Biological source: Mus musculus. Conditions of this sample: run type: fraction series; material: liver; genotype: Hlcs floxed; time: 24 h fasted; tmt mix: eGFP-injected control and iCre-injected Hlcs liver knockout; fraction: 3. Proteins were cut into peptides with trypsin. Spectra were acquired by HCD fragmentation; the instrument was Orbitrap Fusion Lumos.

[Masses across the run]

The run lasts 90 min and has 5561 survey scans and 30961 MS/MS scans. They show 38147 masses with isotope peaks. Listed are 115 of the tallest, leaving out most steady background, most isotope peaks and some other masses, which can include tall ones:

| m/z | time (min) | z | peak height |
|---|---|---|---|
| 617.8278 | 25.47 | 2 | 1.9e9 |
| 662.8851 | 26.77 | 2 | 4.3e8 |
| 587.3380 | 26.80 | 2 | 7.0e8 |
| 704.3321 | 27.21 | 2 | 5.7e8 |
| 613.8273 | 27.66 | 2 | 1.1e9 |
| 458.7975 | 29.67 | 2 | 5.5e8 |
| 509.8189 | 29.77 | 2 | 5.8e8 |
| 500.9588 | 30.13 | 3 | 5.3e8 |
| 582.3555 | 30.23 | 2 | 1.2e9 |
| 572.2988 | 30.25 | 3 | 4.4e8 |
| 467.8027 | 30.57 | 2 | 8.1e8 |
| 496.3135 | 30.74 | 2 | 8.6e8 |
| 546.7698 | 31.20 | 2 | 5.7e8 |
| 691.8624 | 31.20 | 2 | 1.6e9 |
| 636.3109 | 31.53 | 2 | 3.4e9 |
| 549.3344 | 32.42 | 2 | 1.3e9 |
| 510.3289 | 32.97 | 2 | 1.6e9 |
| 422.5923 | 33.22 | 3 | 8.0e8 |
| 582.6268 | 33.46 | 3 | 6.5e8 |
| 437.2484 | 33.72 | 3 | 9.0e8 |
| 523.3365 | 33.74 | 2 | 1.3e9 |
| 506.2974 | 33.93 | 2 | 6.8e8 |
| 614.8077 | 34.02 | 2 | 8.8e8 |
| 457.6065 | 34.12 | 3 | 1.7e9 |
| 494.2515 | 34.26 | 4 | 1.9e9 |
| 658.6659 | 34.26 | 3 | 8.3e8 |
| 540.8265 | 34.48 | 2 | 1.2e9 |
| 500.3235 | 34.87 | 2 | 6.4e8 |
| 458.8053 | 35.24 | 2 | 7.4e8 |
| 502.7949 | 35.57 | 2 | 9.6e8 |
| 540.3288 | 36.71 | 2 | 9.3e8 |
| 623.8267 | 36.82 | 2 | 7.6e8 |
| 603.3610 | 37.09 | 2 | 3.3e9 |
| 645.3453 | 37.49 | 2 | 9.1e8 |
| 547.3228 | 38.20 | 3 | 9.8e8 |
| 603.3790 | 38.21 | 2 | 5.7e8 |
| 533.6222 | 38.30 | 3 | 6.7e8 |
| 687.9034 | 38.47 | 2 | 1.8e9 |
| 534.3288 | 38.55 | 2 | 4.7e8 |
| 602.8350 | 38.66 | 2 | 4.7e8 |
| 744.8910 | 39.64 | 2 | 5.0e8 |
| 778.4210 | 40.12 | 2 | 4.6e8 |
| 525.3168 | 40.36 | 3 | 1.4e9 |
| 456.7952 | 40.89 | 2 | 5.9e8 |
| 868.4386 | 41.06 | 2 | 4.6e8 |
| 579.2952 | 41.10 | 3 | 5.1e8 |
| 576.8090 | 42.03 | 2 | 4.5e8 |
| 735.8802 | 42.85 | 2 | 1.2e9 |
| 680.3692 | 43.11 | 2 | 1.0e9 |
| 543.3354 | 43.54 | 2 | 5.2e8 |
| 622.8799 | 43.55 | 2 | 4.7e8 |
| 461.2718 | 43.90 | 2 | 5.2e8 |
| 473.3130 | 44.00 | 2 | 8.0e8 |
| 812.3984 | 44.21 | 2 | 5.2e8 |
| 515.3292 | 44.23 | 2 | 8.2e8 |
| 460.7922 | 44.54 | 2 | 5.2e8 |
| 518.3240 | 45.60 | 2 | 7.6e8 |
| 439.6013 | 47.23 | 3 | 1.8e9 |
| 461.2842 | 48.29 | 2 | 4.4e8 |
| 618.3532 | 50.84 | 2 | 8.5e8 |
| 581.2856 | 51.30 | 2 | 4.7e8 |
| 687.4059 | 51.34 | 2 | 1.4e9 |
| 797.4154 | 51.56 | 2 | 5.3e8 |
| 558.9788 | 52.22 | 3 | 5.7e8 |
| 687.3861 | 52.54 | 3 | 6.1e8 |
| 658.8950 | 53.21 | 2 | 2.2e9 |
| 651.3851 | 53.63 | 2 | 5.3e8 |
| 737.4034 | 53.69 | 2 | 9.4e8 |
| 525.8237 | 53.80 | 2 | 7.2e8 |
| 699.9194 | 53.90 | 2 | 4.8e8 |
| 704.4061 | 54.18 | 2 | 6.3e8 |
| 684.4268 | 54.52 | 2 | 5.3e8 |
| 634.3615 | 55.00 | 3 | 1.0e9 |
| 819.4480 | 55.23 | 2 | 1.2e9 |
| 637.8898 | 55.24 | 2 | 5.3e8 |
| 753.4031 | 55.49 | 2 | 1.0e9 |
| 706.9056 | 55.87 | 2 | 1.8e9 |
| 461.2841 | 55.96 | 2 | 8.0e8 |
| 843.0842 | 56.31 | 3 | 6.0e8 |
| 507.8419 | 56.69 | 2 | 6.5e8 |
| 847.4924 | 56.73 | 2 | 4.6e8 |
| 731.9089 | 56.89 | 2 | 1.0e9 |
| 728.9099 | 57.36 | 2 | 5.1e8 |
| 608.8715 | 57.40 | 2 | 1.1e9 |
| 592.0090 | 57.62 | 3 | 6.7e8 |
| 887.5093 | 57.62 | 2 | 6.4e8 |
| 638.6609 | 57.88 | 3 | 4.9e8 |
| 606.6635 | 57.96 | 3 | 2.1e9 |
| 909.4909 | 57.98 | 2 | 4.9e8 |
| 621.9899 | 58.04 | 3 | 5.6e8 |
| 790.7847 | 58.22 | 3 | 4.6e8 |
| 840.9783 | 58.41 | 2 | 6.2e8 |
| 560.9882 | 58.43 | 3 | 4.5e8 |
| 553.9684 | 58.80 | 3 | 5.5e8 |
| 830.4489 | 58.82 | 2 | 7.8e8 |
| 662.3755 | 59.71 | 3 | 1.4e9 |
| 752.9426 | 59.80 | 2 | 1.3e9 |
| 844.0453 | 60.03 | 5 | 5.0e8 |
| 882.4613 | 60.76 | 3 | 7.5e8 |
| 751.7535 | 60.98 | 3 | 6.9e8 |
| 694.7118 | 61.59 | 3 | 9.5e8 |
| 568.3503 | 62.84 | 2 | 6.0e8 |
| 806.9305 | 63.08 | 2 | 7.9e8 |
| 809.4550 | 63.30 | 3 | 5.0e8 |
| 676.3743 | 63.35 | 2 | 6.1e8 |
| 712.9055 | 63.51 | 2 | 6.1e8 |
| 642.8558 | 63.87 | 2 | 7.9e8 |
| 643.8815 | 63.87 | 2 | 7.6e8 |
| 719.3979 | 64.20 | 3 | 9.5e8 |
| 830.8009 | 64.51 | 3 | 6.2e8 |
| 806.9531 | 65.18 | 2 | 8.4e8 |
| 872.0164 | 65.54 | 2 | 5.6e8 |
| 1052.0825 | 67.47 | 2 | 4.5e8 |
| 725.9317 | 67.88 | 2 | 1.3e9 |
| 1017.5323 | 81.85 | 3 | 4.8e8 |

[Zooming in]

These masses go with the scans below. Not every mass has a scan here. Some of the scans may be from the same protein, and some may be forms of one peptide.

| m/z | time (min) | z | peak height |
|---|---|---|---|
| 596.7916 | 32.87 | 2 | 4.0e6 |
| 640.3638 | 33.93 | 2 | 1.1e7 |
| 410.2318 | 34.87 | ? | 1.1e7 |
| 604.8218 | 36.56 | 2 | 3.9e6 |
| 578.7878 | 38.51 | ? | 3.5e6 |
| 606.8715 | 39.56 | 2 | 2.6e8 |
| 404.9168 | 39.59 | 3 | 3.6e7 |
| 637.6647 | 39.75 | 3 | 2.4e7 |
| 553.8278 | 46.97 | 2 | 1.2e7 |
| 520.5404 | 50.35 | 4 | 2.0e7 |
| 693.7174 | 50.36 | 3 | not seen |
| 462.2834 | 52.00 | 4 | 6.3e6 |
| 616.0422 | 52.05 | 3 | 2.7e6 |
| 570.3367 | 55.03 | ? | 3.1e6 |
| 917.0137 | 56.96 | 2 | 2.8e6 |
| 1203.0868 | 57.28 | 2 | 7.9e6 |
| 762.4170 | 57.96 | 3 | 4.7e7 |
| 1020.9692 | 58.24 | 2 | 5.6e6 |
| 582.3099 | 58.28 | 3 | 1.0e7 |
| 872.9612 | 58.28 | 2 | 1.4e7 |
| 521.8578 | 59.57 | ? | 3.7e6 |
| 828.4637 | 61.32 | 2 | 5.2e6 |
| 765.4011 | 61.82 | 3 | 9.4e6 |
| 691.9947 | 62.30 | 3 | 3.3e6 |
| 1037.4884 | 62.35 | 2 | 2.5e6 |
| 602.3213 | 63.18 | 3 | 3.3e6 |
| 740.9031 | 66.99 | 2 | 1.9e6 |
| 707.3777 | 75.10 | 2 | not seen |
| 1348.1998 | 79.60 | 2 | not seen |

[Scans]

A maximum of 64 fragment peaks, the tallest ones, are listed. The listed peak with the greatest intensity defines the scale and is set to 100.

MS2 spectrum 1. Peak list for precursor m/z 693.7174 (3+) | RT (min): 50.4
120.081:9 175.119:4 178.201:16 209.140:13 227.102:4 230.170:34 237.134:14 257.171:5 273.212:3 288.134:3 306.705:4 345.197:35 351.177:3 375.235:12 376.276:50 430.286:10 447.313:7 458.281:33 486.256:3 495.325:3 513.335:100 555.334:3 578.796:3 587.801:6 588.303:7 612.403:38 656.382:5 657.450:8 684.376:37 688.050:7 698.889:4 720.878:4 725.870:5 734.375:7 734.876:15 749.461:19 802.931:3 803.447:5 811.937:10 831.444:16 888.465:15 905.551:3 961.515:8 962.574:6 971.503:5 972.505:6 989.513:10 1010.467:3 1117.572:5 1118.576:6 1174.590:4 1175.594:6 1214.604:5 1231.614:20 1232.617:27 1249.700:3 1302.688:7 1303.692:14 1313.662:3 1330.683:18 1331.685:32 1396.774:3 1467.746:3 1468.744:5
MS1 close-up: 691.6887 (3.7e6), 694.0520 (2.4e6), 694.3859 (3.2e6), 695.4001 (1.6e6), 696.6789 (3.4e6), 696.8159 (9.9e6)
Matched peaks: 376.28: y1 +K[TMT6plex] | 513.34: y2 +H | 257.17: y2²⁺ | 612.40: y3 +V | 306.71: y3²⁺ | 749.46: y4 +H | 375.24: y4²⁺ | 905.55: y6 +GV | 962.57: y7 +G | 345.20: b1 +[TMT6plex]-D | 458.28: b2 +L | 555.33: b3 +P | 684.38: b4 +E | 831.44: b5 +F | 888.47: b6 +G | 989.51: b7 +T | 1117.57: b8 +Q | 1174.59: b9 +G | 1231.61: b10 +G | 1330.68: b11 +V | 1467.75: b12 +H | 734.38: b12²⁺ | 495.33: y2-H2O | 971.50: b7-H2O | 1313.66: b11-NH3 | 430.29: a2 | 656.38: a4 | 803.45: a5 | 961.52: a7 | 1302.69: a11 | 209.14: int. VH-CO | 227.10: int. PE | 237.13: int. VH | 351.18: int. GGVH | 120.08: imm(F) | 230.17: tag ion | 1118.58: b8+i | 1175.59: b9+i | 1232.62: b10+i | 1468.74: b12+i
Sequence: [TMT6plex]-DLPEFGTQGGVHVHK[TMT6plex]
Estimated confidence: firm, 99%
Source protein: Xylulose kinase (Xylb, Q3TNA1)

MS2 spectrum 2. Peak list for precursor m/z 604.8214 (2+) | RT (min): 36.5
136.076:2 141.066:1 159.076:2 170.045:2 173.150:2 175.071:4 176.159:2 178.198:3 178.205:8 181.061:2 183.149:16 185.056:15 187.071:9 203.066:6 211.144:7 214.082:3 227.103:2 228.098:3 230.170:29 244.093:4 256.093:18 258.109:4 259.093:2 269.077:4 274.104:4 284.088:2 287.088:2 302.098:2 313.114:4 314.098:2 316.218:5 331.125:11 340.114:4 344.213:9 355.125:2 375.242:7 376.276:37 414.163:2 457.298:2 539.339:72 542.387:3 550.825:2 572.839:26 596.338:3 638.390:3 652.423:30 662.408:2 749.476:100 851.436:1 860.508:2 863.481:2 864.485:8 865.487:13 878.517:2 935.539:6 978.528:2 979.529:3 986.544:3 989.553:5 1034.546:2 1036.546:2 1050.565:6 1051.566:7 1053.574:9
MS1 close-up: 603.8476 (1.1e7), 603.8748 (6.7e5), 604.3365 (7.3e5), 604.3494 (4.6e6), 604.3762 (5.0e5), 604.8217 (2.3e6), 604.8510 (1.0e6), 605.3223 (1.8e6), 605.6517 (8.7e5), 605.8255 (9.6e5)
Matched peaks: 376.28: y1 +K[TMT6plex] | 539.34: y2 +Y | 652.42: y3 +L | 749.48: y4 +P | 375.24: y4²⁺ | 878.52: y5 +E | 935.54: y6 +G | 203.07: b2 +DS | 274.10: b3 +A | 331.13: b4 +G | 860.51: y5-H2O | 989.55: y7-NH3 | 185.06: b2-H2O | 256.09: b3-H2O | 313.11: b4-H2O | 175.07: a2 | 141.07: int. SA-H2O | 159.08: int. SA | 183.15: int. PL-CO | 187.07: int. GE | 211.14: int. PL | 227.10: int. EP | 258.11: int. AGE | 136.08: imm(Y) | 230.17: tag ion
Sequence: DSAGEPLYK[TMT6plex]
Estimated confidence: firm, 99%
Source protein: Plexin-B2 (Plxnb2, B2RXS4)

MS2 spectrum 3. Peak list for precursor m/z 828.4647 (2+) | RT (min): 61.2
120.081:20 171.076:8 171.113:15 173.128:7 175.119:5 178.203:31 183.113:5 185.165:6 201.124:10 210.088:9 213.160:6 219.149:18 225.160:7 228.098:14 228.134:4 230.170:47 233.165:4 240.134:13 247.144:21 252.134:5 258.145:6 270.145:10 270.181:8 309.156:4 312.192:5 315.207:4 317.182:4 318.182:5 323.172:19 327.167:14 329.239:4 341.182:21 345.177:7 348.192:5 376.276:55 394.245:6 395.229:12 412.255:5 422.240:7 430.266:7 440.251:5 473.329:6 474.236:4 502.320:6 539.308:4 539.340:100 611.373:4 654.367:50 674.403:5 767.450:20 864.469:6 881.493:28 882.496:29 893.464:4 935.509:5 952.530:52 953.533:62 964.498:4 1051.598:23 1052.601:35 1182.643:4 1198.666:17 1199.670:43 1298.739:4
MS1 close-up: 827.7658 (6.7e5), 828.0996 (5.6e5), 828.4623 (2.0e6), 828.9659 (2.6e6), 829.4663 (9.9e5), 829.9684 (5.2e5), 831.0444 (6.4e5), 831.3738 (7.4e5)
Matched peaks: 376.28: y1 +K[TMT6plex] | 539.34: y2 +Y | 654.37: y3 +D | 767.45: y4 +L | 881.49: y5 +N | 952.53: y6 +A | 1051.60: y7 +V | 1198.67: y8 +F | 171.11: b2 +LG | 258.15: b3 +S | 864.47: y5-NH3 | 935.51: y6-NH3 | 240.13: b3-H2O | 341.18: b4-H2O | 440.25: b5-H2O | 173.13: int. TV-CO | 183.11: int. TV-H2O | 201.12: int. TV | 219.15: int. VF-CO | 228.13: int. NL | 247.14: int. VF | 318.18: int. FVA | 345.18: int. GSTV | 348.19: int. TVF | 120.08: imm(F) | 230.17: tag ion | 882.50: y5+i | 953.53: y6+i
Sequence: LGSTVFVANLDYK[TMT6plex]
Estimated confidence: firm, 99%
Source protein: Heterogeneous nuclear ribonucleoprotein M (Hnrnpm, Q9D0E1)

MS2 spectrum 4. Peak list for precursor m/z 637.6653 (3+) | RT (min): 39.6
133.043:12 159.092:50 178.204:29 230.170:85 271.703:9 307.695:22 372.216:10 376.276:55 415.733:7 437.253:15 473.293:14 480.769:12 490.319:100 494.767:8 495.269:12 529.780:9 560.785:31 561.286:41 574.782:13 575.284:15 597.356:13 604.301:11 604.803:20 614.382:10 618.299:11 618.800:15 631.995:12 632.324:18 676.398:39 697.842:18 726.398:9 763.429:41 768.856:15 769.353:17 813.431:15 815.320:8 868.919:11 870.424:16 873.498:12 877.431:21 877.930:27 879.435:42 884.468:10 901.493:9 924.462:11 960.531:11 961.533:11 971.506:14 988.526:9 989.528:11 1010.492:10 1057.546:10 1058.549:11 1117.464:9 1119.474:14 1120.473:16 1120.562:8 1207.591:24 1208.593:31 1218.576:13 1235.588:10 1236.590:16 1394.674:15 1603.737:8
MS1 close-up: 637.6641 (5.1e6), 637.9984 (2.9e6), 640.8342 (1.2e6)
Matched peaks: 376.28: y1 +K[TMT6plex] | 490.32: y2 +N | 676.40: y3 +W | 763.43: y4 +S | 1010.49: y6 +SC[Carbamidomethyl] | 614.38: b3 +[TMT6plex]-IRD | 307.70: b3²⁺ | 372.22: b4²⁺ +E | 415.73: b5²⁺ +S | 901.49: b6 +A | 988.53: b7 +S | 494.77: b7²⁺ | 574.78: b8²⁺ +C[Carbamidomethyl] | 1235.59: b9 +S | 618.30: b9²⁺ | 473.29: y2-NH3 | 597.36: b3-NH3 | 726.40: b4-NH3 | 813.43: b5-NH3 | 884.47: b6-NH3 | 971.51: b7-NH3 | 873.50: a6 | 960.53: a7 | 1207.59: a9 | 632.00: precursor-NH3³⁺ | 133.04: imm(C(cam)) | 159.09: imm(W) | 230.17: tag ion | 575.28: b8²⁺+i | 618.80: b9²⁺+i | 632.32: precursor-NH3³⁺+i | 961.53: a7+i | 989.53: b7+i | 1208.59: a9+i | 1236.59: b9+i
Sequence: [TMT6plex]-IRDESASC[Carbamidomethyl]SWNK[TMT6plex]
Estimated confidence: firm, 99%
Source protein: Xylulose kinase (Xylb, Q3TNA1)

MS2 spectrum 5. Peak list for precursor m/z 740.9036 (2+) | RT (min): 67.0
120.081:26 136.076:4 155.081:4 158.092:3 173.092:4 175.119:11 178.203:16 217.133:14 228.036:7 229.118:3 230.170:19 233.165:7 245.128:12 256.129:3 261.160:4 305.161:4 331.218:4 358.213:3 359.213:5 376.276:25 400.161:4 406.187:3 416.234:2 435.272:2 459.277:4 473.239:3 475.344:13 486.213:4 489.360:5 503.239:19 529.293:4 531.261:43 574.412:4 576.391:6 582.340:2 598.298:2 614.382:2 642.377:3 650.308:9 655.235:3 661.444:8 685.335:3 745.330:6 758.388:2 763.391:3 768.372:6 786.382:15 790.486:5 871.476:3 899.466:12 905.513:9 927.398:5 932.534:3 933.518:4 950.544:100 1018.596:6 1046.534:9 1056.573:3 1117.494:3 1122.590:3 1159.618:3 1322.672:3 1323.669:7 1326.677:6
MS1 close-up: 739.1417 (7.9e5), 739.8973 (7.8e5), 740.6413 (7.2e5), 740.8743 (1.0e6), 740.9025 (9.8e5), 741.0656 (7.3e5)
Matched peaks: 175.12: y1 +R | 435.27: y3 +LF | 582.34: y4 +F | 950.54: y8 | 1122.59: y10 +GD | 359.21: b1 +[TMT6plex]-E | 416.23: b2 +G | 531.26: b3 +D | 685.34: b5 +PG | 786.38: b6 +T | 899.47: b7 +I | 1046.53: b8 +F | 1159.62: b9 +L | 158.09: y1-NH3 | 305.16: y2-NH3 | 932.53: y8-H2O | 933.52: y8-NH3 | 768.37: b6-H2O | 331.22: a1 | 758.39: a6 | 871.48: a7 | 155.08: int. PG | 233.17: int. IF-CO | 256.13: int. PGT | 261.16: int. IF | 120.08: imm(F) | 230.17: tag ion
Sequence: [TMT6plex]-EGDPGTIFLFR
Estimated confidence: firm, 99%
Source protein: Required for meiotic nuclear division protein 1 homolog (Rmnd1, Q8CI78)

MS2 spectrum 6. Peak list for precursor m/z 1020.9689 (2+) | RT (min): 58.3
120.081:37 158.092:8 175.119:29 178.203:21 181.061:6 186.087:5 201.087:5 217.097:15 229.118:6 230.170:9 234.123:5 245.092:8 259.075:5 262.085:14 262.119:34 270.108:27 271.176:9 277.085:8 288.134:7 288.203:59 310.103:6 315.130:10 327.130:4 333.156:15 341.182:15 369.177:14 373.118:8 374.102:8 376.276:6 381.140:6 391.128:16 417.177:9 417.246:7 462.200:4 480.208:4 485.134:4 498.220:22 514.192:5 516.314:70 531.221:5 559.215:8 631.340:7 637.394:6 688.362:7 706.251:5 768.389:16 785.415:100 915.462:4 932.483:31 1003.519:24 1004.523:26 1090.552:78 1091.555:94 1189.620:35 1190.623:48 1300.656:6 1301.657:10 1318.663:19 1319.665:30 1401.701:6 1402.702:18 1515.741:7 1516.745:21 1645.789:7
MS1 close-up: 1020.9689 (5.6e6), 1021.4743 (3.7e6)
Matched peaks: 175.12: y1 +R | 288.20: y2 +I | 417.25: y3 +E | 516.31: y4 +V | 631.34: y5 +D | 688.36: y6 +G | 785.42: y7 +P | 932.48: y8 +F | 1003.52: y9 +A | 1090.55: y10 +S | 1189.62: y11 +V | 1318.66: y12 +E | 262.12: b2 +FN | 333.16: b3 +A | 462.20: b4 +E | 158.09: y1-NH3 | 271.18: y2-NH3 | 768.39: y7-NH3 | 915.46: y8-NH3 | 1300.66: y12-H2O | 1401.70: y13-CH4SO | 1515.74: y14-CH4SO | 245.09: b2-NH3 | 559.22: b5-NH3 | 706.25: b6-NH3 | 234.12: a2 | 186.09: int. NA | 201.09: int. AE | 229.12: int. EV | 259.08: int. M[Oxidation]E-H2O | 262.09: int. NM[Oxidation] | 270.11: int. PGD | 277.09: int. M[Oxidation]E | 315.13: int. NAE | 369.18: int. PGDV | 373.12: int. ENM[Oxidation]-H2O | 391.13: int. ENM[Oxidation] | 417.18: int. FPGD | 498.22: int. PGDVE | 120.08: imm(F) | 1004.52: y9+i | 1091.56: y10+i | 1190.62: y11+i | 1301.66: y12-H2O+i | 1319.67: y12+i
Sequence: FNAENM[Oxidation]EVSAFPGDVEIR
Estimated confidence: firm, 99%
Source protein: Xylulose kinase (Xylb, Q3TNA1)

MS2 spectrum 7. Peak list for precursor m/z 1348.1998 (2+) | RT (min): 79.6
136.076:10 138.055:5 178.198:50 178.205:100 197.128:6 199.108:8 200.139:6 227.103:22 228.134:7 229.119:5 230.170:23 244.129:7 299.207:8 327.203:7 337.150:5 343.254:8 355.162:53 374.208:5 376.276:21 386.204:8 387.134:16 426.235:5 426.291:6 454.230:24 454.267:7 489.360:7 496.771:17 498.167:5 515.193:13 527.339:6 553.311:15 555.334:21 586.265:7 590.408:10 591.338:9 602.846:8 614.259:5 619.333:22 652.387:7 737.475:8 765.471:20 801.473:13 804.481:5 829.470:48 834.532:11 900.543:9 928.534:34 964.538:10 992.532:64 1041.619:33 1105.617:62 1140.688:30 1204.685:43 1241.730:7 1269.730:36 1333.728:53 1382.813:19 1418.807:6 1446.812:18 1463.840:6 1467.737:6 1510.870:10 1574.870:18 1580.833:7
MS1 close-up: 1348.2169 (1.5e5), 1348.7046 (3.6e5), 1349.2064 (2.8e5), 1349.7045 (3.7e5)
Matched peaks: 343.25: b1 +[TMT6plex]-L | 619.33: b3 +M[Oxidation]E | 829.47: b5 +PI | 992.53: b6 +Y | 1105.62: b7 +L | 1204.69: b8 +V | 1333.73: b9 +E | 1446.81: b10 +I | 1574.87: b11 +Q | 426.29: b2-CH4SO | 555.33: b3-CH4SO | 652.39: b4-CH4SO | 765.47: b5-CH4SO | 928.53: b6-CH4SO | 1041.62: b7-CH4SO | 1140.69: b8-CH4SO | 1269.73: b9-CH4SO | 1382.81: b10-CH4SO | 1510.87: b11-CH4SO | 591.34: a3 | 801.47: a5 | 964.54: a6 | 228.13: int. GGI | 327.20: int. QVV | 337.15: int. PEQ-H2O | 355.16: int. PEQ | 374.21: int. PIY | 387.13: int. C[Carbamidomethyl]PE | 454.23: int. PEQV | 515.19: int. QC[Carbamidomethyl]PE | 136.08: imm(Y) | 230.17: tag ion
Sequence: [TMT6plex]-LM[Oxidation]EPIYLVEIQC[Carbamidomethyl]PEQVVGGIY
Estimated confidence: good, 90%
Source protein: Elongation factor 2 (Eef2, P58252)

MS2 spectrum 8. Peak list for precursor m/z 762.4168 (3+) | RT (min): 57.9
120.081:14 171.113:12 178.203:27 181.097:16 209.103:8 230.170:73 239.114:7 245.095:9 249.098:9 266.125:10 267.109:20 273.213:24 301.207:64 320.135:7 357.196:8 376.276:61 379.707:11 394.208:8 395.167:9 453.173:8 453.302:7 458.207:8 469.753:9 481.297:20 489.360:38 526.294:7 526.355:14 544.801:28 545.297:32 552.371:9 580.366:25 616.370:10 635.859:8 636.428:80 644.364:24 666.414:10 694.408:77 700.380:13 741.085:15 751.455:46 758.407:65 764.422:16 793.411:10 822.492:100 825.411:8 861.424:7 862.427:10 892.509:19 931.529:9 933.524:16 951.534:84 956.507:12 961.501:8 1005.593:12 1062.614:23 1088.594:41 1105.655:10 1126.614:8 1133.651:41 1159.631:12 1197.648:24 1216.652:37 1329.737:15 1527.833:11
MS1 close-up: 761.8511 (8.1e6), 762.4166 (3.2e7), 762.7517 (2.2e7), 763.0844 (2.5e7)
Matched peaks: 376.28: y1 +K[TMT6plex] | 489.36: y2 +L | 636.43: y3 +F | 751.46: y4 +D | 822.49: y5 +A | 951.53: y6 +E | 1088.59: y7 +H | 544.80: y7²⁺ | 1159.63: y8 +A | 1216.65: y9 +G | 1329.74: y10 +L | 1527.83: y12 +PT | 764.42: y12²⁺ | 301.21: b1 +[TMT6plex]-A | 545.30: b3 +PM[Oxidation] | 644.36: b4 +V | 758.41: b5 +N | 956.51: b7 +PT | 1126.61: b9 +LG | 1197.65: b10 +A | 825.41: b14²⁺ | 933.52: y6-H2O | 481.30: b3-CH4SO | 580.37: b4-CH4SO | 694.41: b5-CH4SO | 892.51: b7-CH4SO | 1005.59: b8-CH4SO | 1062.61: b9-CH4SO | 1133.65: b10-CH4SO | 273.21: a1 | 616.37: a4 | 741.09: precursor-CH4SO³⁺ | 171.11: int. LG | 209.10: int. AH | 239.11: int. HE-CO | 245.10: int. PM[Oxidation] | 249.10: int. HE-H2O | 266.13: int. GAH | 267.11: int. HE | 395.17: int. GAHE | 453.17: int. HEAD | 458.21: int. PM[Oxidation]VN | 120.08: imm(F) | 230.17: tag ion
Sequence: [TMT6plex]-APM[Oxidation]VNPTLGAHEADFLK[TMT6plex]
Estimated confidence: firm, 98%
Source protein: NAD(P) transhydrogenase, mitochondrial (Nnt, Q61941)

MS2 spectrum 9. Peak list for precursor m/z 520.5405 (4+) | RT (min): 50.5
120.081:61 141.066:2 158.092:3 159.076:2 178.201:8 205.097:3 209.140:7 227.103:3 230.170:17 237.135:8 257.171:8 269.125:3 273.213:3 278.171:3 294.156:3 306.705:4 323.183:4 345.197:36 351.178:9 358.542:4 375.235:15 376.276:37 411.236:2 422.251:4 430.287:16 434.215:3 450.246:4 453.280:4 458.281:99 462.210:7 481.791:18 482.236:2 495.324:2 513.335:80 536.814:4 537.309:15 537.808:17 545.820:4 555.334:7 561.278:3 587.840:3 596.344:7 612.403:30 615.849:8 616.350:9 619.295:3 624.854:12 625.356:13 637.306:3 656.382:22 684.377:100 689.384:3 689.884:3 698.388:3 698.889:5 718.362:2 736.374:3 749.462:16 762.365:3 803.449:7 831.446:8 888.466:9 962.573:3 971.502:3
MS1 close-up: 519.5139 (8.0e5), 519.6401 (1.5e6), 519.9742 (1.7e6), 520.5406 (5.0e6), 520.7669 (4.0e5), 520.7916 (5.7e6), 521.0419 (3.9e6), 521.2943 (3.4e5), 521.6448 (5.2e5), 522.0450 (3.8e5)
The same neutral mass as scan 1, at another charge and at about the same time. The peaks in common include scan 1's y1, y2, y2²⁺, y3, y3²⁺, y4, y4²⁺ and y7.
Matched peaks: 376.28: y1 +K[TMT6plex] | 513.34: y2 +H | 257.17: y2²⁺ | 612.40: y3 +V | 306.71: y3²⁺ | 749.46: y4 +H | 375.24: y4²⁺ | 453.28: y6²⁺ +GV | 962.57: y7 +G | 481.79: y7²⁺ | 545.82: y8²⁺ +Q | 596.34: y9²⁺ +T | 624.85: y10²⁺ +G | 698.39: y11²⁺ +F | 345.20: b1 +[TMT6plex]-D | 458.28: b2 +L | 555.33: b3 +P | 684.38: b4 +E | 831.45: b5 +F | 888.47: b6 +G | 495.32: y2-H2O | 537.31: y8-NH3²⁺ | 615.85: y10-H2O²⁺ | 689.38: y11-H2O²⁺ | 971.50: b7-H2O | 430.29: a2 | 656.38: a4 | 803.45: a5 | 141.07: int. GT-H2O | 159.08: int. GT | 205.10: int. FG | 209.14: int. VH-CO | 227.10: int. PE | 237.14: int. VH | 294.16: int. GVH | 351.18: int. GGVH | 120.08: imm(F) | 230.17: tag ion | 537.81: y8-NH3²⁺+i | 616.35: y10-H2O²⁺+i | 625.36: y10²⁺+i | 689.88: y11-H2O²⁺+i
Sequence: [TMT6plex]-DLPEFGTQGGVHVHK[TMT6plex]
Estimated confidence: firm, 99%
Source protein: Xylulose kinase (Xylb, Q3TNA1)

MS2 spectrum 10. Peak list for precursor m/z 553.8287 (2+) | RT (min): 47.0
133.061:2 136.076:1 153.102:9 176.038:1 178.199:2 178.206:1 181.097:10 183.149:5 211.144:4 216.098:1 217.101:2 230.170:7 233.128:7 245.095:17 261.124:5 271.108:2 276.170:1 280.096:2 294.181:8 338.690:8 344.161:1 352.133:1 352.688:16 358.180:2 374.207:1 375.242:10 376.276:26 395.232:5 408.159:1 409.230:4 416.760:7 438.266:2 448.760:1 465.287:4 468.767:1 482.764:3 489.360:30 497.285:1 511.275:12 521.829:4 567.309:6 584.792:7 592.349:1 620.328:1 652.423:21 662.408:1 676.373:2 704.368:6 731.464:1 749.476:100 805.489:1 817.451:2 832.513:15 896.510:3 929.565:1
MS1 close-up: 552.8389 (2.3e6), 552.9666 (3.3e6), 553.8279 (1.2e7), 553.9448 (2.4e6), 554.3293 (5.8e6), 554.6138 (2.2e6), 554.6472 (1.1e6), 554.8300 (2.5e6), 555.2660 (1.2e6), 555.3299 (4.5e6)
Matched peaks: 376.28: y1 +K[TMT6plex] | 489.36: y2 +L | 652.42: y3 +Y | 749.48: y4 +P | 375.24: y4²⁺ | 896.51: y5 +M[Oxidation] | 448.76: y5²⁺ | 497.29: y6²⁺ +P | 211.14: b2 +LP | 358.18: b3 +M[Oxidation] | 731.46: y4-H2O | 832.51: y5-CH4SO | 416.76: y5-CH4SO²⁺ | 929.57: y6-CH4SO | 465.29: y6-CH4SO²⁺ | 294.18: b3-CH4SO | 183.15: a2 | 521.83: precursor-CH4SO²⁺ | 217.10: int. PM[Oxidation]-CO | 233.13: int. PY-CO | 245.10: int. PM[Oxidation] | 261.12: int. PY | 374.21: int. PYL | 408.16: int. M[Oxidation]PY | 136.08: imm(Y) | 230.17: tag ion
Sequence: LPM[Oxidation]PYLK[TMT6plex]
Estimated confidence: firm, 99%
Source protein: Selenium-binding protein 2 (Selenbp2, Q63836) (or a close relative)

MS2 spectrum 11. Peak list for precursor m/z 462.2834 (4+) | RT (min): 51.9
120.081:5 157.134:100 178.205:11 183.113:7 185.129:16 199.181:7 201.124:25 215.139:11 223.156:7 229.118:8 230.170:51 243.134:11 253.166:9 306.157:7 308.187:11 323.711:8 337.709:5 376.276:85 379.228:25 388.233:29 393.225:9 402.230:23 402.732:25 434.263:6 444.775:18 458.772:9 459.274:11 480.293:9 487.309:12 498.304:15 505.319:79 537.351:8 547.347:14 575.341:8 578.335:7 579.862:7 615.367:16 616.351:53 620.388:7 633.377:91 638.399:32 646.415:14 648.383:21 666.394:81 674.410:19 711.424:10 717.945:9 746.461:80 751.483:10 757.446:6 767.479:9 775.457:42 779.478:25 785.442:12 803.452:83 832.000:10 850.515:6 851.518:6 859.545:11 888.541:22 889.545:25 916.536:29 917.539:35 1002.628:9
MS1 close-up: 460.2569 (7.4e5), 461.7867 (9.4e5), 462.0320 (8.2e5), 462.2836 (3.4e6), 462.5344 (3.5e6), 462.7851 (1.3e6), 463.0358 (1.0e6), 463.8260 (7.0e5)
Matched peaks: 376.28: y1 +K[TMT6plex] | 505.32: y2 +E | 253.17: y2²⁺ | 633.38: y3 +Q | 746.46: y4 +L | 859.55: y5 +I | 185.13: b2 +AL | 779.48: b7 | 850.52: b8 +A | 487.31: y2-H2O | 615.37: y3-H2O | 616.35: y3-NH3 | 308.19: y3-H2O²⁺ | 157.13: a2 | 751.48: a7 | 201.12: int. EV-CO | 215.14: int. LE-CO | 229.12: int. EV | 243.13: int. LE | 306.16: int. PAH | 498.30: int. EVIR | 230.17: tag ion | 851.52: b8+i
Sequence: ALEVIRPAHILQEK[TMT6plex]
Estimated confidence: firm, 99%
Source protein: Eukaryotic translation initiation factor 3 subunit A (Eif3a, P23116)

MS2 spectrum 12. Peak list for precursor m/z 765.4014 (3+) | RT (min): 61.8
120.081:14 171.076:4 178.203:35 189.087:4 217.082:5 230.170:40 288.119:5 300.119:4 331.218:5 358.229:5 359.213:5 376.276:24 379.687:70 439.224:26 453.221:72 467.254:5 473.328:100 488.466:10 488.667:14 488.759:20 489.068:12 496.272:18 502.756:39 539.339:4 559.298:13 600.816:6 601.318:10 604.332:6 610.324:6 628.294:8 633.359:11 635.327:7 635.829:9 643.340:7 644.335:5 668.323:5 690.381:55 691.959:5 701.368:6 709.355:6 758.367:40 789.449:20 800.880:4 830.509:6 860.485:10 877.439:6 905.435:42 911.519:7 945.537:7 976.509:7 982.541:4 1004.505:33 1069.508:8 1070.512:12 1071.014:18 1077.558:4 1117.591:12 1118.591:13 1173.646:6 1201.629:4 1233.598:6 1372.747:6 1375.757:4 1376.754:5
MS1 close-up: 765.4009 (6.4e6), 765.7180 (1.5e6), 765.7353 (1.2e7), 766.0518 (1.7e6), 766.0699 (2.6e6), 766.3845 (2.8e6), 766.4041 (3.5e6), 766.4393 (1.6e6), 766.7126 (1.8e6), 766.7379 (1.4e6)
Matched peaks: 376.28: y1 +K[TMT6plex] | 473.33: y2 +P | 633.36: y3 +C[Carbamidomethyl] | 690.38: y4 +G | 789.45: y5 +V | 860.49: y6 +A | 359.21: b1 +[TMT6plex]-E | 496.27: b2 +H | 643.34: b3 +F | 758.37: b4 +D | 379.69: b4²⁺ | 905.44: b5 +F | 453.22: b5²⁺ | 1004.51: b6 +V | 502.76: b6²⁺ | 1117.59: b7 +L | 559.30: b7²⁺ | 1372.75: y11-NH3 | 600.82: b8-H2O²⁺ | 644.34: b9-H2O²⁺ | 331.22: a1 | 877.44: a5 | 976.51: a6 | 171.08: int. TS-H2O | 189.09: int. TS | 217.08: int. SE | 288.12: int. SEA | 120.08: imm(F) | 230.17: tag ion | 1118.59: b7+i
Sequence: [TMT6plex]-EHFDFVLTSEAVGC[Carbamidomethyl]PK[TMT6plex]
Estimated confidence: firm, 99%
Source protein: Haloacid dehalogenase-like hydrolase domain-containing protein 3 (Hdhd3, Q9CYW4)

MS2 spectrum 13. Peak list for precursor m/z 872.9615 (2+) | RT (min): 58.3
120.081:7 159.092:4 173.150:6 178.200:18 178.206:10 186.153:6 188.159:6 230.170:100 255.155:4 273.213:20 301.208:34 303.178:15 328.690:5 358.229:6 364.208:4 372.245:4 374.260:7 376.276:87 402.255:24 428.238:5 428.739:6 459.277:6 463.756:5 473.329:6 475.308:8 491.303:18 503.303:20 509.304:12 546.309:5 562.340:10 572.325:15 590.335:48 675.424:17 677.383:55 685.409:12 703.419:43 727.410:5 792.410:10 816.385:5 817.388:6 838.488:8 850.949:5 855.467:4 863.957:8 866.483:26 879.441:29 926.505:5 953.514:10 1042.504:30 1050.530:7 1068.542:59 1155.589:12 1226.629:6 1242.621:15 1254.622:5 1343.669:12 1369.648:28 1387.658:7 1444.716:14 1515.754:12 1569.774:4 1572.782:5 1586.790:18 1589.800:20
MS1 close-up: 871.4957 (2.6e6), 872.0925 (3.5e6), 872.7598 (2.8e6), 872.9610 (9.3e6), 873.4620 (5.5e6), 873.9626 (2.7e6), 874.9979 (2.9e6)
Matched peaks: 376.28: y1 +K[TMT6plex] | 491.30: y2 +D | 677.38: y3 +W | 792.41: y4 +D | 879.44: y5 +S | 1042.50: y6 +Y | 1155.59: y7 +L | 1242.62: y8 +S | 1343.67: y9 +T | 1444.72: y10 +T | 301.21: b1 +[TMT6plex]-A | 402.26: b2 +T | 503.30: b3 +T | 590.34: b4 +S | 703.42: b5 +L | 866.48: b6 +Y | 953.51: b7 +S | 1068.54: b8 +D | 1254.62: b9 +W | 1369.65: b10 +D | 572.33: b4-H2O | 685.41: b5-H2O | 1050.53: b8-H2O | 273.21: a1 | 374.26: a2 | 475.31: a3 | 562.34: a4 | 675.42: a5 | 838.49: a6 | 1226.63: a9 | 863.96: precursor-H2O²⁺ | 159.09: imm(W) | 230.17: tag ion
Sequence: [TMT6plex]-ATTSLYSDWDK[TMT6plex]
Estimated confidence: firm, 99%
Source protein: Selenium-binding protein 2 (Selenbp2, Q63836)

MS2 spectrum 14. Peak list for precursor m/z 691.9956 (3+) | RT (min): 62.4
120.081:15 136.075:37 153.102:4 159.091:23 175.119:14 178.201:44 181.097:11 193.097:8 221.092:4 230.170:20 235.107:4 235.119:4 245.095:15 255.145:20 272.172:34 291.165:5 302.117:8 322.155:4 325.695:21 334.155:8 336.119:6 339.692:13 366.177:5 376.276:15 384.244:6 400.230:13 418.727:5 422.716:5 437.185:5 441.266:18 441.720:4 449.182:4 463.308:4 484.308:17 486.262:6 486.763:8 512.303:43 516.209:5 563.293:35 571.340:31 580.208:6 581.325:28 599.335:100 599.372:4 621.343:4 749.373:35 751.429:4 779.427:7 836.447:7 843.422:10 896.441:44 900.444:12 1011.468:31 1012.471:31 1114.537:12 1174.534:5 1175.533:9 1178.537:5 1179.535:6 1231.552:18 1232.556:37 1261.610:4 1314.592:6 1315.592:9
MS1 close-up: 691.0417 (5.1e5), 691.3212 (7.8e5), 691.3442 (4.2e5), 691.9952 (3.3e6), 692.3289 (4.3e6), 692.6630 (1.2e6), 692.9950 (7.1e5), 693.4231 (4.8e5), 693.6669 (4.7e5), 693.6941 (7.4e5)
Matched peaks: 175.12: y1 +R | 272.17: y2 +P | 400.23: y3 +Q | 563.29: y4 +Y | 749.37: y5 +W | 896.44: y6 +F | 1011.47: y7 +D | 1174.53: y8 +Y | 1231.55: y9 +G | 384.24: b2 +[TMT6plex]-PG | 441.27: b3 +G | 512.30: b4 +A | 599.34: b5 +S | 843.42: b7 +PM[Oxidation] | 900.44: b8 +G | 1178.54: b10 +YD | 255.15: y2-NH3 | 1314.59: y10-CH4SO | 581.33: b5-H2O | 779.43: b7-CH4SO | 836.45: b8-CH4SO | 1114.54: b10-CH4SO | 1261.61: b11-CH4SO | 484.31: a4 | 571.34: a5 | 193.10: int. GY-CO | 221.09: int. GY | 245.10: int. PM[Oxidation] | 302.12: int. PM[Oxidation]G | 334.16: int. FW | 336.12: int. GYD | 449.18: int. DFW | 580.21: int. PM[Oxidation]GYD | 120.08: imm(F) | 136.08: imm(Y) | 159.09: imm(W) | 230.17: tag ion | 1012.47: y7+i | 1179.54: b10+i | 1315.59: y10-CH4SO+i
Sequence: [TMT6plex]-PGGASPM[Oxidation]GYDFWYQPR
Estimated confidence: good, 95%
Source protein: Selenium-binding protein 2 (Selenbp2, Q63836)

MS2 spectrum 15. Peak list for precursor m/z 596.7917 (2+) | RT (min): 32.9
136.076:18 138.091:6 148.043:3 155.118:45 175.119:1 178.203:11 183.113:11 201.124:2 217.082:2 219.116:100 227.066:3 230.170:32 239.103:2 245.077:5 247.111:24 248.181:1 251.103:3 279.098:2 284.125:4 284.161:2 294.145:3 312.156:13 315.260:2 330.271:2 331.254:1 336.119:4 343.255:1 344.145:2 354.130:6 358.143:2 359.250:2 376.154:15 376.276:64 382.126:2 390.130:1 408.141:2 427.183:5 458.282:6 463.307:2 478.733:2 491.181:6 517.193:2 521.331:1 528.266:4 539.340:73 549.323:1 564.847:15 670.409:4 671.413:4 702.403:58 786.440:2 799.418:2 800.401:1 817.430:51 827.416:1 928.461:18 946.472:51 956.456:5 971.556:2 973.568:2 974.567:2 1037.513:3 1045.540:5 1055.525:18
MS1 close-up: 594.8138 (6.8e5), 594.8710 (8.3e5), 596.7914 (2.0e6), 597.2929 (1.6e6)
Matched peaks: 376.28: y1 +K[TMT6plex] | 539.34: y2 +Y | 702.40: y3 +Y | 817.43: y4 +D | 946.47: y5 +E | 1045.54: y6 +V | 247.11: b2 +M[Oxidation]V | 376.15: b3 +E | 491.18: b4 +D | 359.25: y1-NH3 | 521.33: y2-H2O | 799.42: y4-H2O | 800.40: y4-NH3 | 928.46: y5-H2O | 183.11: b2-CH4SO | 312.16: b3-CH4SO | 358.14: b3-H2O | 427.18: b4-CH4SO | 219.12: a2 | 217.08: int. ED-CO | 227.07: int. ED-H2O | 245.08: int. ED | 251.10: int. DY-CO | 279.10: int. DY | 344.15: int. VED | 390.13: int. EDY-H2O | 408.14: int. EDY | 136.08: imm(Y) | 230.17: tag ion
Sequence: M[Oxidation]VEDYYK[TMT6plex]
Estimated confidence: firm, 99%
Source protein: Plexin-B2 (Plxnb2, B2RXS4)

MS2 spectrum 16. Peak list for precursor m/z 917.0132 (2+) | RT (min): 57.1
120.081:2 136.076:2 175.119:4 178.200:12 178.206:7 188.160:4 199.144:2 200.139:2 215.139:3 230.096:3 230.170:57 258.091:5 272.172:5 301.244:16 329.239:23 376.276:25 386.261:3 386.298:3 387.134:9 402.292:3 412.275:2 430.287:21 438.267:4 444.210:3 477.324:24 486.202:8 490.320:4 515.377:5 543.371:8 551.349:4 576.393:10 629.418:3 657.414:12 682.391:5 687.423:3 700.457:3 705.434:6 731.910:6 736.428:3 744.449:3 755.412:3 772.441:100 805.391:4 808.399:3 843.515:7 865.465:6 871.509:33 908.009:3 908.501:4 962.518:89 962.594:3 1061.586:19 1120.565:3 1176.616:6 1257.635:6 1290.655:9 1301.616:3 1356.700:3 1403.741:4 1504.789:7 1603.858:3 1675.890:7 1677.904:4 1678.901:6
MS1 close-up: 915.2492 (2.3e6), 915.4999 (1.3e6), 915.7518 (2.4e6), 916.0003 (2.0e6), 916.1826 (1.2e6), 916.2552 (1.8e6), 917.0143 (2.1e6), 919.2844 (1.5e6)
Matched peaks: 376.28: y1 +K[TMT6plex] | 477.32: y2 +T | 576.39: y3 +V | 705.43: y4 +E | 865.47: y5 +C[Carbamidomethyl] | 962.52: y6 +P | 1061.59: y7 +V | 1176.62: y8 +D | 1290.66: y9 +N | 1403.74: y10 +L | 1504.79: y11 +T | 329.24: b1 +[TMT6plex]-V | 430.29: b2 +T | 543.37: b3 +L | 657.41: b4 +N | 772.44: b5 +D | 871.51: b6 +V | 1257.64: b9 +PC[Carbamidomethyl]E | 1356.70: b10 +V | 687.42: y4-H2O | 412.28: b2-H2O | 755.41: b5-NH3 | 301.24: a1 | 402.29: a2 | 515.38: a3 | 629.42: a4 | 744.45: a5 | 843.52: a6 | 908.01: precursor-H2O²⁺ | 908.50: precursor-NH3²⁺ | 215.14: int. TL | 230.10: int. PC[Carbamidomethyl]-CO | 258.09: int. PC[Carbamidomethyl] | 387.13: int. PC[Carbamidomethyl]E | 444.21: int. TLND | 486.20: int. VPC[Carbamidomethyl]E | 230.17: tag ion
Sequence: [TMT6plex]-VTLNDVPC[Carbamidomethyl]EVTK[TMT6plex]
Estimated confidence: firm, 99%
Source protein: Plexin-B2 (Plxnb2, B2RXS4)

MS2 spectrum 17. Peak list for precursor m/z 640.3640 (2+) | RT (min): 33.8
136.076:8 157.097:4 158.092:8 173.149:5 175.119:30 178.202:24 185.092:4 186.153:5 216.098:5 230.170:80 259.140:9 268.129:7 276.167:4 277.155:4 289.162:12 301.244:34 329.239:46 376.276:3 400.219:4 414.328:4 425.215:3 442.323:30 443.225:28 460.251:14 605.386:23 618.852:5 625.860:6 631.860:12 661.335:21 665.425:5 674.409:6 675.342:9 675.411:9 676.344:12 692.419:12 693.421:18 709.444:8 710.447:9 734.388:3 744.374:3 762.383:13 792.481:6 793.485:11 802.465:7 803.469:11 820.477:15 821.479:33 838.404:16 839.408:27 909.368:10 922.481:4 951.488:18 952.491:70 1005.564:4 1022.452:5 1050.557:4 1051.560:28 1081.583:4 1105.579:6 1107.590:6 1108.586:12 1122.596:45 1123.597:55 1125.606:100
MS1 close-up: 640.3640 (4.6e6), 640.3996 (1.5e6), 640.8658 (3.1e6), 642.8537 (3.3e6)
Matched peaks: 175.12: y1 +R | 276.17: y2 +T | 460.25: y4 +PS | 675.34: y6 +SQ | 838.40: y7 +Y | 951.49: y8 +I | 329.24: b1 +[TMT6plex]-V | 442.32: b2 +I | 605.39: b3 +Y | 692.42: b4 +S | 820.48: b5 +Q | 158.09: y1-NH3 | 259.14: y2-NH3 | 443.23: y4-NH3 | 674.41: b4-H2O | 802.47: b5-H2O | 301.24: a1 | 414.33: a2 | 792.48: a5 | 136.08: imm(Y) | 230.17: tag ion
Sequence: [TMT6plex]-VIYSQPSTR
Estimated confidence: firm, 99%
Source protein: Junctional adhesion molecule A (F11r, O88792)

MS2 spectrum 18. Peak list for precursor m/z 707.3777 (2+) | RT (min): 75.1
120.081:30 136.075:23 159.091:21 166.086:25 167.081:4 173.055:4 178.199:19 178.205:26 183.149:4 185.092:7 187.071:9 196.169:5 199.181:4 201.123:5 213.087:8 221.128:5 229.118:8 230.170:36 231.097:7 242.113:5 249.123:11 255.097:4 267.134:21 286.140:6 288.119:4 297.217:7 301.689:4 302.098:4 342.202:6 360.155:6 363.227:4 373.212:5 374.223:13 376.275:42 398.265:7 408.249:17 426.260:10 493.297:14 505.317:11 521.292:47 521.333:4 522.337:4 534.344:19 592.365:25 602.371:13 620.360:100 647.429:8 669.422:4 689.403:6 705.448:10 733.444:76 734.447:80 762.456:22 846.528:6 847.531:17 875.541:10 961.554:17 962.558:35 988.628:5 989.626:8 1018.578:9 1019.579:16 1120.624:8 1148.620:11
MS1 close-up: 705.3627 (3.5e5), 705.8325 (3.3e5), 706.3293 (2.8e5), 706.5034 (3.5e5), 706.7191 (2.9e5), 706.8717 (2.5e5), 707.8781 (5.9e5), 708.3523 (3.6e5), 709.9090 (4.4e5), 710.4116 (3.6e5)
Matched peaks: 166.09: y1 +F | 267.13: y2 +T | 374.22: b2 +[TMT6plex]-GS | 521.29: b3 +F | 620.36: b4 +V | 733.44: b5 +L | 846.53: b6 +L | 961.55: b7 +D | 1018.58: b8 +G | 249.12: y2-H2O | 493.30: a3 | 592.37: a4 | 705.45: a5 | 286.14: int. LDG | 288.12: int. GET | 302.10: int. DGE | 342.20: int. LLD | 120.08: imm(F) | 230.17: tag ion
Sequence: [TMT6plex]-GSFVLLDGETF
Estimated confidence: firm, 99%
Source protein: Selenium-binding protein 2 (Selenbp2, Q63836) (or a close relative)

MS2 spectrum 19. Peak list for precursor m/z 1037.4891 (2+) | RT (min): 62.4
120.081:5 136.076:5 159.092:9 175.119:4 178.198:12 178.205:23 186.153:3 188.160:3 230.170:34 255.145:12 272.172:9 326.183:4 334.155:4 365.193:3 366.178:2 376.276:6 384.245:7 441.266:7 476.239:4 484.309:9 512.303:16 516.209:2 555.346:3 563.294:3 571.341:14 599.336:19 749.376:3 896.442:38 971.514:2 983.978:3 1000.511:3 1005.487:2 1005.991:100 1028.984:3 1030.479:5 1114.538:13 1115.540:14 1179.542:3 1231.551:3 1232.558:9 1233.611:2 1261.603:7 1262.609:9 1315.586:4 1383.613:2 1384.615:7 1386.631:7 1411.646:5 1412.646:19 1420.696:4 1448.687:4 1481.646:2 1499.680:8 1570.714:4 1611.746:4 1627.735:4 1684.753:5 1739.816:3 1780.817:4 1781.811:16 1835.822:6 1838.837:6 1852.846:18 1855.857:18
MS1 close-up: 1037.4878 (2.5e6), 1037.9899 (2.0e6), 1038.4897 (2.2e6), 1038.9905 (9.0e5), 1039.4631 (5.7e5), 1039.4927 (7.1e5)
The same neutral mass as scan 14, in a different charge state and at about the same time. Shared peaks include scan 14's b4, b5, y1, y2, y4, y5, y6 and y9.
Matched peaks: 175.12: y1 +R | 272.17: y2 +P | 563.29: y4 +YQ | 749.38: y5 +W | 896.44: y6 +F | 1231.55: y9 +GYD | 384.25: b2 +[TMT6plex]-PG | 441.27: b3 +G | 512.30: b4 +A | 599.34: b5 +S | 255.15: y2-NH3 | 1411.65: y11-CH4SO | 1114.54: b10-CH4SO | 1261.60: b11-CH4SO | 484.31: a4 | 571.34: a5 | 1005.49: precursor-CH4SO²⁺ | 1028.98: precursor-NH3²⁺ | 120.08: imm(F) | 136.08: imm(Y) | 159.09: imm(W) | 230.17: tag ion | 1115.54: b10-CH4SO+i | 1262.61: b11-CH4SO+i
Sequence: [TMT6plex]-PGGASPM[Oxidation]GYDFWYQPR
Estimated confidence: firm, 98%
Source protein: Selenium-binding protein 2 (Selenbp2, Q63836)

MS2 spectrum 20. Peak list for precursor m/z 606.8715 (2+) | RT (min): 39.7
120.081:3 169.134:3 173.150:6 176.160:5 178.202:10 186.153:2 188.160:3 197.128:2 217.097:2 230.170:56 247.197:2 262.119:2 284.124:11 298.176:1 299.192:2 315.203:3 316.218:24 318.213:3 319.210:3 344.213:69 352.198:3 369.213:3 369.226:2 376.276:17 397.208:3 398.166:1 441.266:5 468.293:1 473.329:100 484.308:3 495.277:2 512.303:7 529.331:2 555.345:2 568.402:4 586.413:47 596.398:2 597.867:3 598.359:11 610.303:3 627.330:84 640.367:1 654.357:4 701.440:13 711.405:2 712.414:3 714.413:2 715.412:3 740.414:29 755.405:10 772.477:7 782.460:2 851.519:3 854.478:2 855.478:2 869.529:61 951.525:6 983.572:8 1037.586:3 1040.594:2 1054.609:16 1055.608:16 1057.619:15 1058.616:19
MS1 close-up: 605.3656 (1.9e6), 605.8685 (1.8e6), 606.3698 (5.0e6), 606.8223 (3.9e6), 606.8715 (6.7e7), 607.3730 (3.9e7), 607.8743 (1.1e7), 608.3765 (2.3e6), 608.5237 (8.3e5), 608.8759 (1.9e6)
Matched peaks: 376.28: y1 +K[TMT6plex] | 473.33: y2 +P | 586.41: y3 +L | 701.44: y4 +D | 772.48: y5 +A | 869.53: y6 +P | 344.21: b1 +[TMT6plex]-N | 441.27: b2 +P | 512.30: b3 +A | 627.33: b4 +D | 740.41: b5 +L | 568.40: y3-H2O | 851.52: y6-H2O | 495.28: b3-NH3 | 610.30: b4-NH3 | 316.22: a1 | 484.31: a3 | 597.87: precursor-H2O²⁺ | 598.36: precursor-NH3²⁺ | 284.12: int. PAD | 397.21: int. PADL | 230.17: tag ion
Sequence: [TMT6plex]-NPADLPK[TMT6plex]
Estimated confidence: firm, 99%
Source protein: Elongation factor 2 (Eef2, P58252)

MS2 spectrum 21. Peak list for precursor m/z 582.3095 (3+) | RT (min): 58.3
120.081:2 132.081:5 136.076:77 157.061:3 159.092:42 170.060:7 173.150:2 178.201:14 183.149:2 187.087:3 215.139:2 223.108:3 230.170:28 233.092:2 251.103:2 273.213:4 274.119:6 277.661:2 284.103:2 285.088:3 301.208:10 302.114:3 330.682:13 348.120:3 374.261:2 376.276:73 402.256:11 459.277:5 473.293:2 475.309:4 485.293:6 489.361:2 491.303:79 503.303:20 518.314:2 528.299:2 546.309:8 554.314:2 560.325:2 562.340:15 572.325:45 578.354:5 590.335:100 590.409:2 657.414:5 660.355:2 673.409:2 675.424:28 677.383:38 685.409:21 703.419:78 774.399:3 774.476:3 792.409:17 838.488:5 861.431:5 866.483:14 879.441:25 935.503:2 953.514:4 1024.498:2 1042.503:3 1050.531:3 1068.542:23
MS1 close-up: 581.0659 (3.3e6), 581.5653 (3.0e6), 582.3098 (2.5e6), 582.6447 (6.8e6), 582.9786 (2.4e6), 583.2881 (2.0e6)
The same neutral mass as scan 13, in a different charge state and at about the same time. Recurring here: that scan's b7, b8, y1, y2, y3, y4, y5 and y6.
Matched peaks: 376.28: y1 +K[TMT6plex] | 491.30: y2 +D | 677.38: y3 +W | 792.41: y4 +D | 879.44: y5 +S | 1042.50: y6 +Y | 301.21: b1 +[TMT6plex]-A | 402.26: b2 +T | 503.30: b3 +T | 590.34: b4 +S | 703.42: b5 +L | 866.48: b6 +Y | 953.51: b7 +S | 1068.54: b8 +D | 473.29: y2-H2O | 660.36: y3-NH3 | 330.68: y3-NH3²⁺ | 774.40: y4-H2O | 861.43: y5-H2O | 1024.50: y6-H2O | 485.29: b3-H2O | 572.33: b4-H2O | 685.41: b5-H2O | 935.50: b7-H2O | 1050.53: b8-H2O | 273.21: a1 | 374.26: a2 | 475.31: a3 | 562.34: a4 | 675.42: a5 | 838.49: a6 | 223.11: int. YS-CO | 233.09: int. YS-H2O | 251.10: int. YS | 274.12: int. DW-CO | 302.11: int. DW | 136.08: imm(Y) | 159.09: imm(W) | 230.17: tag ion
Sequence: [TMT6plex]-ATTSLYSDWDK[TMT6plex]
Estimated confidence: firm, 99%
Source protein: Selenium-binding protein 2 (Selenbp2, Q63836)

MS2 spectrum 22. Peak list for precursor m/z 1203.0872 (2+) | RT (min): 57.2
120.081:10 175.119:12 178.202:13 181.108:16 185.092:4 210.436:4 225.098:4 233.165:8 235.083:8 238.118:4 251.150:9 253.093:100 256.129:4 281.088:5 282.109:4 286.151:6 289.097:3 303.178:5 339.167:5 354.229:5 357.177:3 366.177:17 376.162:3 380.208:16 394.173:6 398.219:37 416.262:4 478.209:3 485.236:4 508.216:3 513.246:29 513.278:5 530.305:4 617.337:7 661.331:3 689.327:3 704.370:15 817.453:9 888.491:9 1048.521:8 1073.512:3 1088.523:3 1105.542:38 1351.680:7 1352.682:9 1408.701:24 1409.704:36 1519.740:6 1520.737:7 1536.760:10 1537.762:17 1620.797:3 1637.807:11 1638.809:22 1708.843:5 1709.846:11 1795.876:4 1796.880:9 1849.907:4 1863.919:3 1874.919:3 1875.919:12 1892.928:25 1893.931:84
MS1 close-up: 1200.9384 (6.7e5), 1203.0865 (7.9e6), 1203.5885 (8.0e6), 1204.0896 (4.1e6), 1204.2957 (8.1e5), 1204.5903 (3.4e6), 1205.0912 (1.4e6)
Matched peaks: 175.12: y1 +R | 303.18: y2 +Q | 416.26: y3 +I | 530.31: y4 +N | 617.34: y5 +S | 704.37: y6 +S | 817.45: y7 +L | 888.49: y8 +A | 1048.52: y9 +C[Carbamidomethyl] | 1105.54: y10 +G | 1351.68: y12 +FV | 1408.70: y13 +G | 1536.76: y14 +Q | 1637.81: y15 +T | 1708.84: y16 +A | 1795.88: y17 +S | 1892.93: y18 +P | 398.22: b3 +FLH | 513.25: b4 +D | 286.15: y2-NH3 | 513.28: y4-NH3 | 1088.52: y10-NH3 | 1519.74: y14-NH3 | 1874.92: y18-H2O | 1875.92: y18-NH3 | 380.21: b3-H2O | 233.17: a2 | 185.09: int. PS | 225.10: int. HD-CO | 238.12: int. PSA-H2O | 251.15: int. LH | 253.09: int. HD | 256.13: int. PSA | 289.10: int. GC[Carbamidomethyl]A | 357.18: int. PSAT | 366.18: int. LHD | 485.24: int. PSATQ | 120.08: imm(F) | 1352.68: y12+i | 1409.70: y13+i | 1520.74: y14-NH3+i | 1537.76: y14+i
Sequence: FLHDPSATQGFVGC[Carbamidomethyl]ALSSNIQR
Estimated confidence: firm, 99%
Source protein: Selenium-binding protein 2 (Selenbp2, Q63836) (or a close relative)

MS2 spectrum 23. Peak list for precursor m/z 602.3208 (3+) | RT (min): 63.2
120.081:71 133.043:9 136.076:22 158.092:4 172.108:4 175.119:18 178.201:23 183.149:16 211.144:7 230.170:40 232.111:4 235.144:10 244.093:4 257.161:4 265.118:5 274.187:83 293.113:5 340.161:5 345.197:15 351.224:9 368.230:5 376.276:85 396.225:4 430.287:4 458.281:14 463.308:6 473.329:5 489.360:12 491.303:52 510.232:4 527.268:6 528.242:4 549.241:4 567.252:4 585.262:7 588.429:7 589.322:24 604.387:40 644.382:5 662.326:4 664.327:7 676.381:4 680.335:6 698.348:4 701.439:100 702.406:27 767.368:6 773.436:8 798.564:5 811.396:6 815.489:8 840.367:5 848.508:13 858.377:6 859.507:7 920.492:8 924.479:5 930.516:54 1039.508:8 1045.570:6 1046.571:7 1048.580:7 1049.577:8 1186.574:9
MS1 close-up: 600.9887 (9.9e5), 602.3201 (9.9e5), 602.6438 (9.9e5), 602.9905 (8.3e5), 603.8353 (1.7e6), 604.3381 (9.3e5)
Matched peaks: 376.28: y1 +K[TMT6plex] | 491.30: y2 +D | 604.39: y3 +L | 701.44: y4 +P | 351.22: y4²⁺ | 848.51: y5 +F | 528.24: b7 | 585.26: b8 +G | 698.35: b9 +L | 858.38: b10 +C[Carbamidomethyl] | 510.23: b7-H2O | 567.25: b8-H2O | 680.34: b9-H2O | 840.37: b10-H2O | 183.15: int. PL-CO | 211.14: int. PL | 396.23: int. PGAGL | 120.08: imm(F) | 133.04: imm(C(cam)) | 230.17: tag ion
Sequence: STGGPGAGLC[Carbamidomethyl]VFPLDK[TMT6plex]
Estimated confidence: firm, 99%
Source protein: Plexin-B2 (Plxnb2, B2RXS4)

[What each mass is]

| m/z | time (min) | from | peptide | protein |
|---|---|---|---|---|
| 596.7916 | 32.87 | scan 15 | M[Oxidation]VEDYYK[TMT6plex] | Plxnb2 |
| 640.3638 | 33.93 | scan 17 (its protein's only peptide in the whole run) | [TMT6plex]-VIYSQPSTR | F11r (rests on one peptide) |
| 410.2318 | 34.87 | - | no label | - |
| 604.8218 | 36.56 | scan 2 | DSAGEPLYK[TMT6plex] | Plxnb2 |
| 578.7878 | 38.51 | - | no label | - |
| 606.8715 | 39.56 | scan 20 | [TMT6plex]-NPADLPK[TMT6plex] | Eef2 |
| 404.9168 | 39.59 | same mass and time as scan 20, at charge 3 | [TMT6plex]-NPADLPK[TMT6plex] | Eef2 |
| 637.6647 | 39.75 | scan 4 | [TMT6plex]-IRDESASC[Carbamidomethyl]SWNK[TMT6plex] | Xylb |
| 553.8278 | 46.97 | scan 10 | LPM[Oxidation]PYLK[TMT6plex] | Selenbp2 (or a close relative) |
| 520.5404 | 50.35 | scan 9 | [TMT6plex]-DLPEFGTQGGVHVHK[TMT6plex] | Xylb |
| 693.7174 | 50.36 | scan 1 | [TMT6plex]-DLPEFGTQGGVHVHK[TMT6plex] | Xylb |
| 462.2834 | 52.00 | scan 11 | ALEVIRPAHILQEK[TMT6plex] | Eif3a |
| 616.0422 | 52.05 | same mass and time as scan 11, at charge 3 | ALEVIRPAHILQEK[TMT6plex] | Eif3a |
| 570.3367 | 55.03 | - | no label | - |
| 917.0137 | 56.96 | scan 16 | [TMT6plex]-VTLNDVPC[Carbamidomethyl]EVTK[TMT6plex] | Plxnb2 |
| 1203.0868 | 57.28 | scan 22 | FLHDPSATQGFVGC[Carbamidomethyl]ALSSNIQR | Selenbp2 (or a close relative) |
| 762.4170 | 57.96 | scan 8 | [TMT6plex]-APM[Oxidation]VNPTLGAHEADFLK[TMT6plex] | Nnt |
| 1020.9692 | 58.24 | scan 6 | FNAENM[Oxidation]EVSAFPGDVEIR | Xylb |
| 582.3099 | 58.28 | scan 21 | [TMT6plex]-ATTSLYSDWDK[TMT6plex] | Selenbp2 |
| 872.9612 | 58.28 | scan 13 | [TMT6plex]-ATTSLYSDWDK[TMT6plex] | Selenbp2 |
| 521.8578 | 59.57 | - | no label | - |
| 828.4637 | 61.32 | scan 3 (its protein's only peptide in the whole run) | LGSTVFVANLDYK[TMT6plex] | Hnrnpm (rests on one peptide) |
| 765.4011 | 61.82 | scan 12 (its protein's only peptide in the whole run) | [TMT6plex]-EHFDFVLTSEAVGC[Carbamidomethyl]PK[TMT6plex] | Hdhd3 (rests on one peptide) |
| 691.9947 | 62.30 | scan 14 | [TMT6plex]-PGGASPM[Oxidation]GYDFWYQPR | Selenbp2 |
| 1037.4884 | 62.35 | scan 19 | [TMT6plex]-PGGASPM[Oxidation]GYDFWYQPR | Selenbp2 |
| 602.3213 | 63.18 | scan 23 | STGGPGAGLC[Carbamidomethyl]VFPLDK[TMT6plex] | Plxnb2 |
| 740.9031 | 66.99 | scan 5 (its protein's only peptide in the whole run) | [TMT6plex]-EGDPGTIFLFR | Rmnd1 (rests on one peptide) |
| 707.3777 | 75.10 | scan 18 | [TMT6plex]-GSFVLLDGETF | Selenbp2 (or a close relative) |
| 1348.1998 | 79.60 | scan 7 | [TMT6plex]-LM[Oxidation]EPIYLVEIQC[Carbamidomethyl]PEQVVGGIY | Eef2 |

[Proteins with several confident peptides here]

- Scans 1, 4, 6 and 9: 3 peptides of Xylulose kinase (Xylb, Q3TNA1). These scans cover residues 57-71, 361-372 and 407-424 of its 551 residues.
- Scans 2, 15, 16 and 23: 4 peptides of Plexin-B2 (Plxnb2, B2RXS4). These scans cover residues 304-319, 933-944, 1419-1427 and 1755-1761 of its 1842 residues.
- Scans 7 and 20: 2 peptides of Elongation factor 2 (Eef2, P58252). These scans cover residues 513-519 and 740-760 of its 858 residues.
- Scans 10, 13, 14, 18, 19, 21 and 22: 5 peptides of Selenium-binding protein 2 (Selenbp2, Q63836). These scans cover residues 63-69, 161-171, 180-195, 255-276 and 401-411 of its 472 residues. 3 of the peptides could also come from a close relative.